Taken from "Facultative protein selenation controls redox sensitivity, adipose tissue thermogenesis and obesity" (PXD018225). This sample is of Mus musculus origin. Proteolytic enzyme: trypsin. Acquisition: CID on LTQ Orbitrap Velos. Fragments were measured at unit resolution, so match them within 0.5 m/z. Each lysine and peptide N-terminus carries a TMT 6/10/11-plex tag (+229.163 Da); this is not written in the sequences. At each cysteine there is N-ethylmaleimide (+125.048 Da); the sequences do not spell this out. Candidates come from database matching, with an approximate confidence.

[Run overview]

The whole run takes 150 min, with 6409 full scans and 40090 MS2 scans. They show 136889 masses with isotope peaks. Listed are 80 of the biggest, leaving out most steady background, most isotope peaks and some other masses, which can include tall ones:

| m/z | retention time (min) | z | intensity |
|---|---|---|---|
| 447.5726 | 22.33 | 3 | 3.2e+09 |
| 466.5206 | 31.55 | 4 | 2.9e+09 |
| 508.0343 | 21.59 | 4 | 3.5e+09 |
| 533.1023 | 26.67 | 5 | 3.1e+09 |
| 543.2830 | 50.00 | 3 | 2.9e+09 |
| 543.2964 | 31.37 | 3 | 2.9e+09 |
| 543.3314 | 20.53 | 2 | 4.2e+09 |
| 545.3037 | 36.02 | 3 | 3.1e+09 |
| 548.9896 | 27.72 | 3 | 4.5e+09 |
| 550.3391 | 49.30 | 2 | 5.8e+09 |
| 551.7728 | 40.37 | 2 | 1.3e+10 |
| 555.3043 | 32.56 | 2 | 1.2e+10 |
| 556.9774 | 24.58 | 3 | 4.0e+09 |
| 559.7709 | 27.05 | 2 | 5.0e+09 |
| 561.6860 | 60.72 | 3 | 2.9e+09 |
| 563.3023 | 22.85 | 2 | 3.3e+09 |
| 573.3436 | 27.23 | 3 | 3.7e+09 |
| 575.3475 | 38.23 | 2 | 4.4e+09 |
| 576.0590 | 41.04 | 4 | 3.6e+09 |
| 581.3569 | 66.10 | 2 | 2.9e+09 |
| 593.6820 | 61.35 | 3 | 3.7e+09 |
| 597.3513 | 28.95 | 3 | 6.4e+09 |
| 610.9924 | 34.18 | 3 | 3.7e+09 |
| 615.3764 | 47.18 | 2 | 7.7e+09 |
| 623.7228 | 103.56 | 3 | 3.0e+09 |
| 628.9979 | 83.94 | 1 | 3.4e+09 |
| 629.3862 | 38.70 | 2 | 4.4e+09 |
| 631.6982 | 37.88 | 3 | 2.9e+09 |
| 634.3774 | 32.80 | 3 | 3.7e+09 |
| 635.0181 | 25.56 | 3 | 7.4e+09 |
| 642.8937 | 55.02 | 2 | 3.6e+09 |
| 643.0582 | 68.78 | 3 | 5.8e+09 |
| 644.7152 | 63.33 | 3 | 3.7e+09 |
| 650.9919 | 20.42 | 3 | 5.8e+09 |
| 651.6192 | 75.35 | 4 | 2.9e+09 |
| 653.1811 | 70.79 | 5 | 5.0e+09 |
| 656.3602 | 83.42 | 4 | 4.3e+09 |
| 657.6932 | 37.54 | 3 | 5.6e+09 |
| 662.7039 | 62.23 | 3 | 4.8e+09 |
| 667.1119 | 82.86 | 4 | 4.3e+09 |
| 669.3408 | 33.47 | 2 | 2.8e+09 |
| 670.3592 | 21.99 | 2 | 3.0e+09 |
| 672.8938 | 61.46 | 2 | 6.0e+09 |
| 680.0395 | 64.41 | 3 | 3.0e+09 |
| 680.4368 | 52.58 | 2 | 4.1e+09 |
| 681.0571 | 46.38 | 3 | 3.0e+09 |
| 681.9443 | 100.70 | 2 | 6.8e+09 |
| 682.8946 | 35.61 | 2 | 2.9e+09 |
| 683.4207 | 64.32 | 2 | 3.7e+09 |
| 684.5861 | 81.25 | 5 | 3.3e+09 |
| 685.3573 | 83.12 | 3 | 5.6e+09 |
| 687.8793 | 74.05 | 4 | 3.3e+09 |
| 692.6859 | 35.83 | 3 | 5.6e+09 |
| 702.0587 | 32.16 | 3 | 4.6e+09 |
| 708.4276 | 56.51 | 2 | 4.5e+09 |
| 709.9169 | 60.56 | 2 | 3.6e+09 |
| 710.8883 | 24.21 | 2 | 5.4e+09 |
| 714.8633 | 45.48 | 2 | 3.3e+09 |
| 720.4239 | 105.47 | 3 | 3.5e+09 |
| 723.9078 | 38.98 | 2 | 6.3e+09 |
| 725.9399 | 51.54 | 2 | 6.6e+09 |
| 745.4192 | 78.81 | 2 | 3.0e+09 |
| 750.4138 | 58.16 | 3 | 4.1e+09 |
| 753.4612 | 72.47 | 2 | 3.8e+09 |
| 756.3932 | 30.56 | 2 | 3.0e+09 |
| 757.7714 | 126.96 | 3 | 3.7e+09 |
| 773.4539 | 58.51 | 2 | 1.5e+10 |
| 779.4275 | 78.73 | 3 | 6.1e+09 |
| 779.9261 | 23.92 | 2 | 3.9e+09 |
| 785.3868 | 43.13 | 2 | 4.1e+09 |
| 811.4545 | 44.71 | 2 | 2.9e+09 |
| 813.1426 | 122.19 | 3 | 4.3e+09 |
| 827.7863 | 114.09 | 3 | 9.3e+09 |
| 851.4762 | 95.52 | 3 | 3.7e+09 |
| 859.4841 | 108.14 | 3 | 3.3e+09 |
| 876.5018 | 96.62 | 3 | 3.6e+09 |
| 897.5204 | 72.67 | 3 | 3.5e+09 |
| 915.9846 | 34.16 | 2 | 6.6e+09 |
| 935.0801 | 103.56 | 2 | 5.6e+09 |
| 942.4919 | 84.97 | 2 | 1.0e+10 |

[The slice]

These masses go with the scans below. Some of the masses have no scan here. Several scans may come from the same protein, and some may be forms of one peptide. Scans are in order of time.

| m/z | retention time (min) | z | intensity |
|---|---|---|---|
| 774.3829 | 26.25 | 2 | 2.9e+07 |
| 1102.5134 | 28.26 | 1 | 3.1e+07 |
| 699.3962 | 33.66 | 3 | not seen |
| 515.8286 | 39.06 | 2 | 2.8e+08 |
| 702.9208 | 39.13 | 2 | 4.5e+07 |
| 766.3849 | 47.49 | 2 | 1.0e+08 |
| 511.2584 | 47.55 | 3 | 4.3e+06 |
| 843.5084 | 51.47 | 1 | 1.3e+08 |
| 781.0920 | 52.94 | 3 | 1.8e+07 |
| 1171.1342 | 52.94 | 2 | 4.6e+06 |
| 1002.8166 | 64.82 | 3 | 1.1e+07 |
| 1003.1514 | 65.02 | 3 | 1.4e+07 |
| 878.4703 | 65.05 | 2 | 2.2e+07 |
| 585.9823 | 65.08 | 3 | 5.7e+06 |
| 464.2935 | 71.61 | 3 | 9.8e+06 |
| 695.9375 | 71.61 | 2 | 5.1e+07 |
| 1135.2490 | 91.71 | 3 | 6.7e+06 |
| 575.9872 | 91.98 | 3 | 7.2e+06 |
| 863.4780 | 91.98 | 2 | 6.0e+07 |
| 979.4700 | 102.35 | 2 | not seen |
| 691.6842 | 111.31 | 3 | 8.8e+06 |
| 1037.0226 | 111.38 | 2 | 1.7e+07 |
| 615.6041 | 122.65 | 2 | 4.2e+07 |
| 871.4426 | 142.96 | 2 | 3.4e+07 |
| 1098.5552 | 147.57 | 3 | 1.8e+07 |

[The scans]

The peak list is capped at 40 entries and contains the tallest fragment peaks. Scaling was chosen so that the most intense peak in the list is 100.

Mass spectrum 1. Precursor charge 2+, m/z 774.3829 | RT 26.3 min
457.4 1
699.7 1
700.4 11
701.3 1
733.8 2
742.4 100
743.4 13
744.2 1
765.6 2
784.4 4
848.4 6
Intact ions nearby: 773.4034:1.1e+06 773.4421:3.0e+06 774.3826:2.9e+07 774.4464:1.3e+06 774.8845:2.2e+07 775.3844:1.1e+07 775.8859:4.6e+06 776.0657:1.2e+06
Fragment matches:
ion	m/z
b4	700.4
y6	848.4
prec-H2O²⁺	765.6
b4 isotope	701.3
b2	457.4
Call: NLQDAM[+15.9949]QVCR (60%)
Protein: T-complex protein 1 subunit gamma (Cct3, P80318), if the peptide is right

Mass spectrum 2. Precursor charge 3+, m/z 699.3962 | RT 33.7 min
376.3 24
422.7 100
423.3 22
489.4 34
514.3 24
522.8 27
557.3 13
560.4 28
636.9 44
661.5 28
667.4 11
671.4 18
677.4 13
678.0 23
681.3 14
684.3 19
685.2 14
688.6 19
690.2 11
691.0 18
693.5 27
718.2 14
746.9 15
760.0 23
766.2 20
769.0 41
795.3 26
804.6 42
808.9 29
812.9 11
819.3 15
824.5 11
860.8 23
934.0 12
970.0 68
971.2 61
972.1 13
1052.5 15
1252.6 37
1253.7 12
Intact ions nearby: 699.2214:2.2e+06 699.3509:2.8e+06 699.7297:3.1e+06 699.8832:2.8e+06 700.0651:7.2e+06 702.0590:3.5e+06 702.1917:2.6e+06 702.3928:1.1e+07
Fragment matches:
ion	m/z
b4²⁺	422.7
b7²⁺	636.9
b10²⁺	804.6
b9²⁺	769.0
y8	1252.6
y2	489.4
y3	560.4
y4	661.5
b6²⁺	522.8
prec-H2O³⁺	693.5
y1	376.3
b9-H2O²⁺	760.0
y9²⁺	684.3
y6	1052.5
b8²⁺	718.2
y8 isotope	1253.7
y5	824.5
Call: AKADAECYTALK (99%)
Protein: Erlin-2 (Erlin2, Q8BFZ9)

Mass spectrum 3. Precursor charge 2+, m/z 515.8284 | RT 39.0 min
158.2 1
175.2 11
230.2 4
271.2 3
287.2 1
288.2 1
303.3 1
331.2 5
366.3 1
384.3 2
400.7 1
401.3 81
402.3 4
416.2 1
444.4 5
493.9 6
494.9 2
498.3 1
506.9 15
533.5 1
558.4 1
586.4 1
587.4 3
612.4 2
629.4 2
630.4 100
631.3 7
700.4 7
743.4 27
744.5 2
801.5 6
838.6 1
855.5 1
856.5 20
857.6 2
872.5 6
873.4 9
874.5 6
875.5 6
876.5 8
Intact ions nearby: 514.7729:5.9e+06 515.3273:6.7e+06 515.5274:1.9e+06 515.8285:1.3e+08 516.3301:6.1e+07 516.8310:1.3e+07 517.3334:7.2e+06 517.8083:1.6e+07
Fragment matches:
ion	m/z
b4	630.4
y3	401.3
b5	743.4
b6	856.5
prec-H2O²⁺	506.9
y1	175.2
y6	700.4
b4 isotope	631.3
b2	444.4
b1	331.2
y3 isotope	402.3
y5	587.4
y2-NH3	271.2
b5 isotope	744.5
b6 isotope	857.6
b6-H2O	838.6
Call: TIADIIR (80%)
Protein: T-complex protein 1 subunit gamma (Cct3, P80318) (or a close relative), if the peptide is right

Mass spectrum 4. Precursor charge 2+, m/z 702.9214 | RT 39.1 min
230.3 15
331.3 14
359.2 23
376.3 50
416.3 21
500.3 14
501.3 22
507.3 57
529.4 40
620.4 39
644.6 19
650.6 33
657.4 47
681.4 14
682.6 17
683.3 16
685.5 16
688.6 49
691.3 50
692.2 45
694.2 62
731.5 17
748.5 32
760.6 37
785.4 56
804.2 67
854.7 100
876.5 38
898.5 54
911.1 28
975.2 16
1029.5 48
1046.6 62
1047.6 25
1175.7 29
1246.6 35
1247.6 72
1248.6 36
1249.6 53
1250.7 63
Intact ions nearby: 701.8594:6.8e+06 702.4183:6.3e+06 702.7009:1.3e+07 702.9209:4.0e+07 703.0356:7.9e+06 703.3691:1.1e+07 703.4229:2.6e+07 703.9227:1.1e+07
Fragment matches:
ion	m/z
y7	1046.6
prec-H2O²⁺	694.2
y2	507.3
b5	785.4
b6	898.5
y1	376.3
b7	1029.5
b4	657.4
b3	529.4
y3	620.4
y5	876.5
y4	748.5
y7 isotope	1047.6
b1	359.2
a3	501.3
b2	416.3
y4-NH3	731.5
a1	331.3
Call: EGLQQLMK (99%)
Protein: Protein Niban 1 (Niban1, Q3UW53)

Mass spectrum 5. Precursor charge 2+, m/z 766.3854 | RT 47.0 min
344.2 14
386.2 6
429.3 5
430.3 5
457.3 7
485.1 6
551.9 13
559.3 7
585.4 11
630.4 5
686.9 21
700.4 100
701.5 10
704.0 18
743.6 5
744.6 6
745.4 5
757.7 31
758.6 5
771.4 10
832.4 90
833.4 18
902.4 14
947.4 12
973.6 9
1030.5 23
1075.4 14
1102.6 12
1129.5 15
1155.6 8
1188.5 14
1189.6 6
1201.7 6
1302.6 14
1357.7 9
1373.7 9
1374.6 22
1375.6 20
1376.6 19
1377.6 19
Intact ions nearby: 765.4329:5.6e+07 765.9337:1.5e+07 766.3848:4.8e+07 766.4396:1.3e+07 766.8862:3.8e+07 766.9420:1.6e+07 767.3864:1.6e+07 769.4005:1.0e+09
Fragment matches:
ion	m/z
b4	700.4
y6	832.4
prec-H2O²⁺	757.7
b7	1030.5
y6 isotope	833.4
b8	1129.5
b6	902.4
y8	1075.4
y9	1188.5
b1	344.2
y7	947.4
b3	585.4
b4 isotope	701.5
b5	771.4
b9	1357.7
b2	457.3
y9 isotope	1189.6
y3-NH3	485.1
y2-NH3	386.2
a2	429.3
y4	630.4
Call: NLQDAMQVCR (99%)
Protein: T-complex protein 1 subunit gamma (Cct3, P80318)

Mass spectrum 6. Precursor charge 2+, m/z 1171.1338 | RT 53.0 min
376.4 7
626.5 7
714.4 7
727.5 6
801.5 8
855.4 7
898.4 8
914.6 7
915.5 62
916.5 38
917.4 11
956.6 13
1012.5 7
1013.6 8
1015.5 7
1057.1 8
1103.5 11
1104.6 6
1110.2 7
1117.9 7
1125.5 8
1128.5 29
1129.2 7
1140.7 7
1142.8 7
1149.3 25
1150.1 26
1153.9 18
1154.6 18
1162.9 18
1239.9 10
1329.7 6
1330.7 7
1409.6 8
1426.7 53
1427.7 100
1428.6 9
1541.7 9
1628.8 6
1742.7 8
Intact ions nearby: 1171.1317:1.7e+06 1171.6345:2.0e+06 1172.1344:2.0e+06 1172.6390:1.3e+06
Fragment matches:
ion	m/z
b7	915.5
y10	1426.7
b7 isotope	916.5
prec-NH3²⁺	1162.9
y6	956.6
y7	1103.5
b6	801.5
y10-NH3	1409.6
b7-NH3	898.4
b8	1012.5
y1	376.4
y3	626.5
y5	855.4
b5	714.4
y4	727.5
y9	1329.7
y7 isotope	1104.6
Call: VLGTNSNPPEFTQTSYK (99%)
Protein: FAT atypical cadherin 1 (Fat1, A0A1L1SQU7)

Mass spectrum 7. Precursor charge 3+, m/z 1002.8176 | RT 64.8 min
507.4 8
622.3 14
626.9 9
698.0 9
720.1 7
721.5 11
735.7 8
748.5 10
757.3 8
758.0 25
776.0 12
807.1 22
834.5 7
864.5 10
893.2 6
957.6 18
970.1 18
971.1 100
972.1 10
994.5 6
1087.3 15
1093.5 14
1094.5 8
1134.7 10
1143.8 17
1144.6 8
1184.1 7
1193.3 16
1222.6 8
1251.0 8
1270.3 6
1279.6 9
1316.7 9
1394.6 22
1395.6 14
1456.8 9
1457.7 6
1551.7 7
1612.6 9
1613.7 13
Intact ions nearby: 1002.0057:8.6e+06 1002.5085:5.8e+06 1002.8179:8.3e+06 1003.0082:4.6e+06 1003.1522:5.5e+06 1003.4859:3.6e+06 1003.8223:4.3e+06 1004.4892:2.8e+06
Fragment matches:
ion	m/z
b11²⁺	807.1
y11	1394.6
b14²⁺	957.6
b18²⁺	1143.8
b19²⁺	1193.3
b17²⁺	1087.3
y3	622.3
y11 isotope	1395.6
y8	1093.5
y13²⁺	776.0
y4	721.5
b18-H2O²⁺	1134.7
b12²⁺	864.5
y10	1279.6
b11	1612.6
y11²⁺	698.0
b10²⁺	757.3
y8 isotope	1094.5
b20²⁺	1251.0
y9	1222.6
b19-H2O²⁺	1184.1
y5	834.5
b13²⁺	893.2
Call: HTQESCETWGVN[+0.9840]GETGTLVDMK (95%)
Protein: T-complex protein 1 subunit gamma (Cct3, P80318)

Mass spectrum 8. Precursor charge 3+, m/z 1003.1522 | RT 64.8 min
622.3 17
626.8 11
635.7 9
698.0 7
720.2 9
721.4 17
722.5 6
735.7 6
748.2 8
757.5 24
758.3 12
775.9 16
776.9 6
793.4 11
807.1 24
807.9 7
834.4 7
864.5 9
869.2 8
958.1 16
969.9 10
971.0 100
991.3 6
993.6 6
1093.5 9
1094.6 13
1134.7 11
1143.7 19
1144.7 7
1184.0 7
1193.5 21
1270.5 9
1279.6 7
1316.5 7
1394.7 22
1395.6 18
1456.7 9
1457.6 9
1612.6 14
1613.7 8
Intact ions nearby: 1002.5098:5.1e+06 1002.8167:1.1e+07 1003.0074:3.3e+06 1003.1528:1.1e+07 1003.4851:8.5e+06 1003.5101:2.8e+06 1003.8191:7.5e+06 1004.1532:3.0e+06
Fragment matches:
ion	m/z
b10²⁺	757.5
b11²⁺	807.1
y11	1394.7
b19²⁺	1193.5
b18²⁺	1143.7
y11 isotope	1395.6
y4	721.4
y3	622.3
y13²⁺	775.9
b11	1612.6
b18-H2O²⁺	1134.7
b12²⁺	864.5
b8²⁺	635.7
b8	1270.5
b9 isotope	1457.6
b9	1456.7
y8	1093.5
y14²⁺	869.2
b11 isotope	1613.7
b19-H2O²⁺	1184.0
b21²⁺	1316.5
y5	834.4
y11²⁺	698.0
y10	1279.6
y4 isotope	722.5
Call: HTQESCETWGVN[+0.9840]GETGTLVDMK selected as M+1 (90%)
Protein: T-complex protein 1 subunit gamma (Cct3, P80318)

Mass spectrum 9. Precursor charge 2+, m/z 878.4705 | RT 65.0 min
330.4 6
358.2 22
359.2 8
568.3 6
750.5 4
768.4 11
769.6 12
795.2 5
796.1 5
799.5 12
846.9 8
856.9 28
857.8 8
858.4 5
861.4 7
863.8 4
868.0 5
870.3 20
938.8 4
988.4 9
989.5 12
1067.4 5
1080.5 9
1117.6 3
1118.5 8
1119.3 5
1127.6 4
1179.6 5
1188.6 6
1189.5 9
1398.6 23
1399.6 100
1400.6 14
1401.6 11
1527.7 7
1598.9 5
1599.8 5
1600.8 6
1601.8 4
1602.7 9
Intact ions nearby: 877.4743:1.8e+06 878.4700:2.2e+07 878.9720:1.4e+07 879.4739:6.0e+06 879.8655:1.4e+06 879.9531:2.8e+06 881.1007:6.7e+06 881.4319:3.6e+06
Fragment matches:
ion	m/z
y12	1398.6
b1	358.2
prec-NH3²⁺	870.3
b5	768.4
y8	988.4
b1 isotope	359.2
b3	568.3
y10	1188.6
y7-NH3	858.4
b9	1179.6
b5-H2O	750.5
y9	1117.6
Call: QPIAEIGQICSSR (99%)
Protein: Cysteine desulfurase (Nfs1, Q9Z1J3)

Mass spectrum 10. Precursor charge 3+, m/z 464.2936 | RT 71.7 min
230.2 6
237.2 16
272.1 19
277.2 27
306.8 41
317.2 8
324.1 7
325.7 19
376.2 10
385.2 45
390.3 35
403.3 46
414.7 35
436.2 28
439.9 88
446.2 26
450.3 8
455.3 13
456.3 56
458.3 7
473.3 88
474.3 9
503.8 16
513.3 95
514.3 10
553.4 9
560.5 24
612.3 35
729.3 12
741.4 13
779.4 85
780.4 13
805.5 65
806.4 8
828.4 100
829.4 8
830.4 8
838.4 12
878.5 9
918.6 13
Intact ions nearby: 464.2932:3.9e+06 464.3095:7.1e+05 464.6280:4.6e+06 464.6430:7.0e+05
Fragment matches:
ion	m/z
y4	513.3
b6²⁺	439.9
b5	779.4
b2	456.3
y3	385.2
y5²⁺	306.8
y5	612.3
b5²⁺	390.3
b3²⁺	277.2
b8²⁺	560.5
y2	272.1
b4²⁺	325.7
b7²⁺	503.8
y6	741.4
b5 isotope	780.4
y7	838.4
y4 isotope	514.3
b3	553.4
b6	878.5
prec-H2O³⁺	458.3
Call: ILPPEVQLPR (99%)
Protein: FAT atypical cadherin 1 (Fat1, A0A1L1SQU7)

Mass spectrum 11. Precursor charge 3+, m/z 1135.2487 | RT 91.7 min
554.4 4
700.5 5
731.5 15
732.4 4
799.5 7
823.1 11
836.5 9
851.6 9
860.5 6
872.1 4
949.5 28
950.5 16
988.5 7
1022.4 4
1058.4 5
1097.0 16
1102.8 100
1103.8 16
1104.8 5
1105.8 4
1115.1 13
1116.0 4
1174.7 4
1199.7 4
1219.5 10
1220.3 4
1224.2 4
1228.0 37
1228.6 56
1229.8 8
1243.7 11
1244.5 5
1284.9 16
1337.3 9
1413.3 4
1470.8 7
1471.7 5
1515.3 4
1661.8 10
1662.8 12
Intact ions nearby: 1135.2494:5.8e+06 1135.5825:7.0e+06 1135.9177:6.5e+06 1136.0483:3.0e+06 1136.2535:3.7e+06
Fragment matches:
ion	m/z
prec-H3PO4³⁺	1102.8
y20²⁺	1228.0
b6	949.5
y21²⁺	1284.9
b6 isotope	950.5
y4	731.5
y12 isotope	1662.8
a10	1243.7
b14-H3PO4²⁺	823.1
y12	1661.8
b5	836.5
b6-H3PO4	851.6
b22²⁺	1337.3
y6	988.5
y5	860.5
b9	1174.7
b3-H3PO4	554.4
y4 isotope	732.4
b20-H2O²⁺	1199.7
Call: RVS[+79.9663]AILPGAPDNELPSNEVFQEPEEK (35%)
Protein: Protein Niban 1 (Niban1, Q3UW53), if the peptide is right

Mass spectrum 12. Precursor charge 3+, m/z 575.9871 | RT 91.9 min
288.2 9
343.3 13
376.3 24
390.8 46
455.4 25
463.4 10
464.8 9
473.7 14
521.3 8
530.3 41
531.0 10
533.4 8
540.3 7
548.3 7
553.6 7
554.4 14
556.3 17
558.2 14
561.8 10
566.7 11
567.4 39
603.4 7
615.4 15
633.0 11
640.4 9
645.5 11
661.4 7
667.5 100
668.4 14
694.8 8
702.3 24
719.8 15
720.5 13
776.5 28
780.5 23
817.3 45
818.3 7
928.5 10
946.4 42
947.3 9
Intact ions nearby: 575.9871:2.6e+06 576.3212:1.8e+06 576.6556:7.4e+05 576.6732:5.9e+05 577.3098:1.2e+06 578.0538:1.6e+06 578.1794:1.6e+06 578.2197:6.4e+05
Fragment matches:
ion	m/z
b5	667.5
b6²⁺	390.8
y6	817.3
y7	946.4
y8²⁺	530.3
b12²⁺	776.5
b7²⁺	455.4
y5	702.3
b6	780.5
b9²⁺	556.3
y4 or y10²⁺	615.4
b11²⁺	719.8
b5 isotope	668.4
b4	554.4
y7²⁺	473.7
b1	343.3
y7-H2O	928.5
y7-H2O²⁺	464.8
y2	288.2
y7 isotope	947.3
y8-H2O²⁺	521.3
b10-H2O²⁺	661.4
y6 isotope	818.3
Call: IPGGIIEDSCVLR (99%)
Protein: T-complex protein 1 subunit gamma (Cct3, P80318)

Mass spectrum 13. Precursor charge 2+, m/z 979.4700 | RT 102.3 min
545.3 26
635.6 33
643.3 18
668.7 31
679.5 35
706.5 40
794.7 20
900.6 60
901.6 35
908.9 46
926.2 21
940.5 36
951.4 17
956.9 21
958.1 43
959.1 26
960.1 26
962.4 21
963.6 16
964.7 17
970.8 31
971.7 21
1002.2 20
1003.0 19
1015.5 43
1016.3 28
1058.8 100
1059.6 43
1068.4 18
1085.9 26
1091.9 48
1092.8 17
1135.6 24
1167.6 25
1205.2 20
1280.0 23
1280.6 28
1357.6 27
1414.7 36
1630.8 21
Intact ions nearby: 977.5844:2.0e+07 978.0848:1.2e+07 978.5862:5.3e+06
Fragment matches:
ion	m/z
prec-H2O²⁺	970.8
y4	545.3
Call: SGSSAAPGPGSGSSPAACR (60%) / SARGCCPGGESLARD (5%)
Protein: DENN domain-containing protein 5B (Dennd5b, A2RSQ0), if the peptide is right

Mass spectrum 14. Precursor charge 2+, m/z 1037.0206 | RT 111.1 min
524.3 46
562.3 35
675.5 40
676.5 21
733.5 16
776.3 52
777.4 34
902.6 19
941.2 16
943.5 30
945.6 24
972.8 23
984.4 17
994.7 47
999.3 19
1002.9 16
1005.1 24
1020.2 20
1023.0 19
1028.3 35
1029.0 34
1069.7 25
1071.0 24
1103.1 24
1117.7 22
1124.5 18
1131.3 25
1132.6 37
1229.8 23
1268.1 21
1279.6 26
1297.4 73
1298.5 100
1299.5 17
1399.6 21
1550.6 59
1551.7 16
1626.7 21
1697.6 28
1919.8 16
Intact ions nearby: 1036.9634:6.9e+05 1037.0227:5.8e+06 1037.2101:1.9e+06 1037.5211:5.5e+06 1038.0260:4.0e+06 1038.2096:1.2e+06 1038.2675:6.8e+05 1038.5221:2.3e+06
Fragment matches:
ion	m/z
y10	1297.4
b5	776.3
y3	524.3
b4	675.5
b3	562.3
prec-H2O²⁺	1028.3
b5 isotope	777.4
prec-NH3²⁺	1029.0
b8	1131.3
b4 isotope	676.5
b7-H2O	984.4
Call: FANLTPEEFVGDYWR (90%)
Protein: FAT atypical cadherin 1 (Fat1, A0A1L1SQU7)

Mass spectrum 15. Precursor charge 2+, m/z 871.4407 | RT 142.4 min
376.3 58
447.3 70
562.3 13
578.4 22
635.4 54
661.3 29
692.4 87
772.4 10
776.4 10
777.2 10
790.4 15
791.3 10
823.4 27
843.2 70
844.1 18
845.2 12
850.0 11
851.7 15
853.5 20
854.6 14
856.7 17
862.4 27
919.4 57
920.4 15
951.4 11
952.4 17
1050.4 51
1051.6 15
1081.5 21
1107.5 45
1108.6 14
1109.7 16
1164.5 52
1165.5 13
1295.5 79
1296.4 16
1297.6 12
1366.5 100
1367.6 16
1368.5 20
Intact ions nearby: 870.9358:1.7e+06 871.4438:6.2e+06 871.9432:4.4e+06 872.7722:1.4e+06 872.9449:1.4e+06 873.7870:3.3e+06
Fragment matches:
ion	m/z
b12	1366.5
y1	376.3
y6	919.4
y9	1164.5
prec-H2O²⁺	862.4
b7	823.4
b4	578.4
b8	952.4
b12 isotope	1367.6
y6 isotope	920.4
y5	790.4
y9 isotope	1165.5
y3	562.3
y5-H2O	772.4
Call: M[+15.9949]GGSASSQ[+0.9840]LDEGK (40%)
Protein: Protein Niban 1 (Niban1, Q3UW53), if the peptide is right

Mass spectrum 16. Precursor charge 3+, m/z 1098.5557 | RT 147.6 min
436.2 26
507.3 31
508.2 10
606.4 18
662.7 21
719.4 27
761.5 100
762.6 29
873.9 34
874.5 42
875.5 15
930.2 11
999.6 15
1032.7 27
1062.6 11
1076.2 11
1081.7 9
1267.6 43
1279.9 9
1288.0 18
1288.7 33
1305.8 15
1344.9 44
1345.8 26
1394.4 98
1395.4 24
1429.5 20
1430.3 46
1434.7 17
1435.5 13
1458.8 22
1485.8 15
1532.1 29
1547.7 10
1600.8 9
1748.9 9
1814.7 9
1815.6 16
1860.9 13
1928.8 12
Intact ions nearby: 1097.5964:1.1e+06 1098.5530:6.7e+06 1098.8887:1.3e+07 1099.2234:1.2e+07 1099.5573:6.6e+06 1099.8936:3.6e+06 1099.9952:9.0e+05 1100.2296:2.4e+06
Fragment matches:
ion	m/z
b5	761.5
b22²⁺	1394.4
b21²⁺	1344.9
b13²⁺	873.9
y5	507.3
b5 isotope	762.6
b25²⁺	1532.1
y7	719.4
y4	436.2
y6	606.4
b20²⁺	1288.0
y13	1434.7
y12	1305.8
b11	1485.8
y13 isotope	1435.5
y10	1062.6
y5 isotope	508.2
y14	1547.7
Call: ITAFVPNDGCLNFIEENDEVLVAGFGR (90%)
Protein: Small ribosomal subunit protein uS12 (Rps23, P62267)

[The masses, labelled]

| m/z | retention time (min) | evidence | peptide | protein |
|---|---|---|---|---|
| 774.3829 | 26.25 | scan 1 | NLQDAM[+15.9949]QVCR (uncertain) | Cct3, if the peptide is right |
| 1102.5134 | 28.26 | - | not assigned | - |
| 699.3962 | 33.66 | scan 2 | AKADAECYTALK | Erlin2 |
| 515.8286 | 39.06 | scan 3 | TIADIIR (uncertain) | Cct3 (or a close relative), if the peptide is right |
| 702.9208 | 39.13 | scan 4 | EGLQQLMK | Niban1 |
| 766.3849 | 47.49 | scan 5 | NLQDAMQVCR | Cct3 |
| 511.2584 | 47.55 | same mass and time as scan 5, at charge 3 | NLQDAMQVCR | Cct3 |
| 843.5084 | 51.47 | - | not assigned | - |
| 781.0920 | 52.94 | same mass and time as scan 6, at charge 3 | VLGTNSNPPEFTQTSYK | Fat1 |
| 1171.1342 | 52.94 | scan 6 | VLGTNSNPPEFTQTSYK | Fat1 |
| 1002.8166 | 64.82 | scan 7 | HTQESCETWGVN[+0.9840]GETGTLVDMK | Cct3 |
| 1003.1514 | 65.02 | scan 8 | HTQESCETWGVN[+0.9840]GETGTLVDMK selected as M+1 | Cct3 |
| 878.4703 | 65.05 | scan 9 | QPIAEIGQICSSR | Nfs1 |
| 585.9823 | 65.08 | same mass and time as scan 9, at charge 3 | QPIAEIGQICSSR | Nfs1 |
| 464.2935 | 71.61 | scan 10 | ILPPEVQLPR | Fat1 |
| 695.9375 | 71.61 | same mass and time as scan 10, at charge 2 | ILPPEVQLPR | Fat1 |
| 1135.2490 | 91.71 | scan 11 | RVS[+79.9663]AILPGAPDNELPSNEVFQEPEEK (only a guess) | Niban1, if the peptide is right |
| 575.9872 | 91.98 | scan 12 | IPGGIIEDSCVLR | Cct3 |
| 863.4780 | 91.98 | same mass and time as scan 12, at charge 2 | IPGGIIEDSCVLR | Cct3 |
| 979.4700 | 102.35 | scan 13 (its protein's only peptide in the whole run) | SGSSAAPGPGSGSSPAACR (uncertain) | Dennd5b, if the peptide is right (rests on one peptide) |
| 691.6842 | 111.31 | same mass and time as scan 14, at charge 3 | FANLTPEEFVGDYWR | Fat1 |
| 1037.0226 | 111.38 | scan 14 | FANLTPEEFVGDYWR | Fat1 |
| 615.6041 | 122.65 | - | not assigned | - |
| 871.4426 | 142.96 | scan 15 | M[+15.9949]GGSASSQ[+0.9840]LDEGK (only a guess) | Niban1, if the peptide is right |
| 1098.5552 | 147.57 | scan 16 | ITAFVPNDGCLNFIEENDEVLVAGFGR | Rps23 |

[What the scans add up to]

- Scans 5, 7, 8 and 12: 3 peptides of T-complex protein 1 subunit gamma (Cct3, P80318). These scans cover residues 204-216, 390-399 and 470-491 of its 545 residues. Scans 1 and 3 may belong here too.
- Scans 6, 10 and 14: 3 peptides of FAT atypical cadherin 1 (Fat1, A0A1L1SQU7). These scans cover residues 454-470, 2718-2727 and 3672-3686 of its 4645 residues.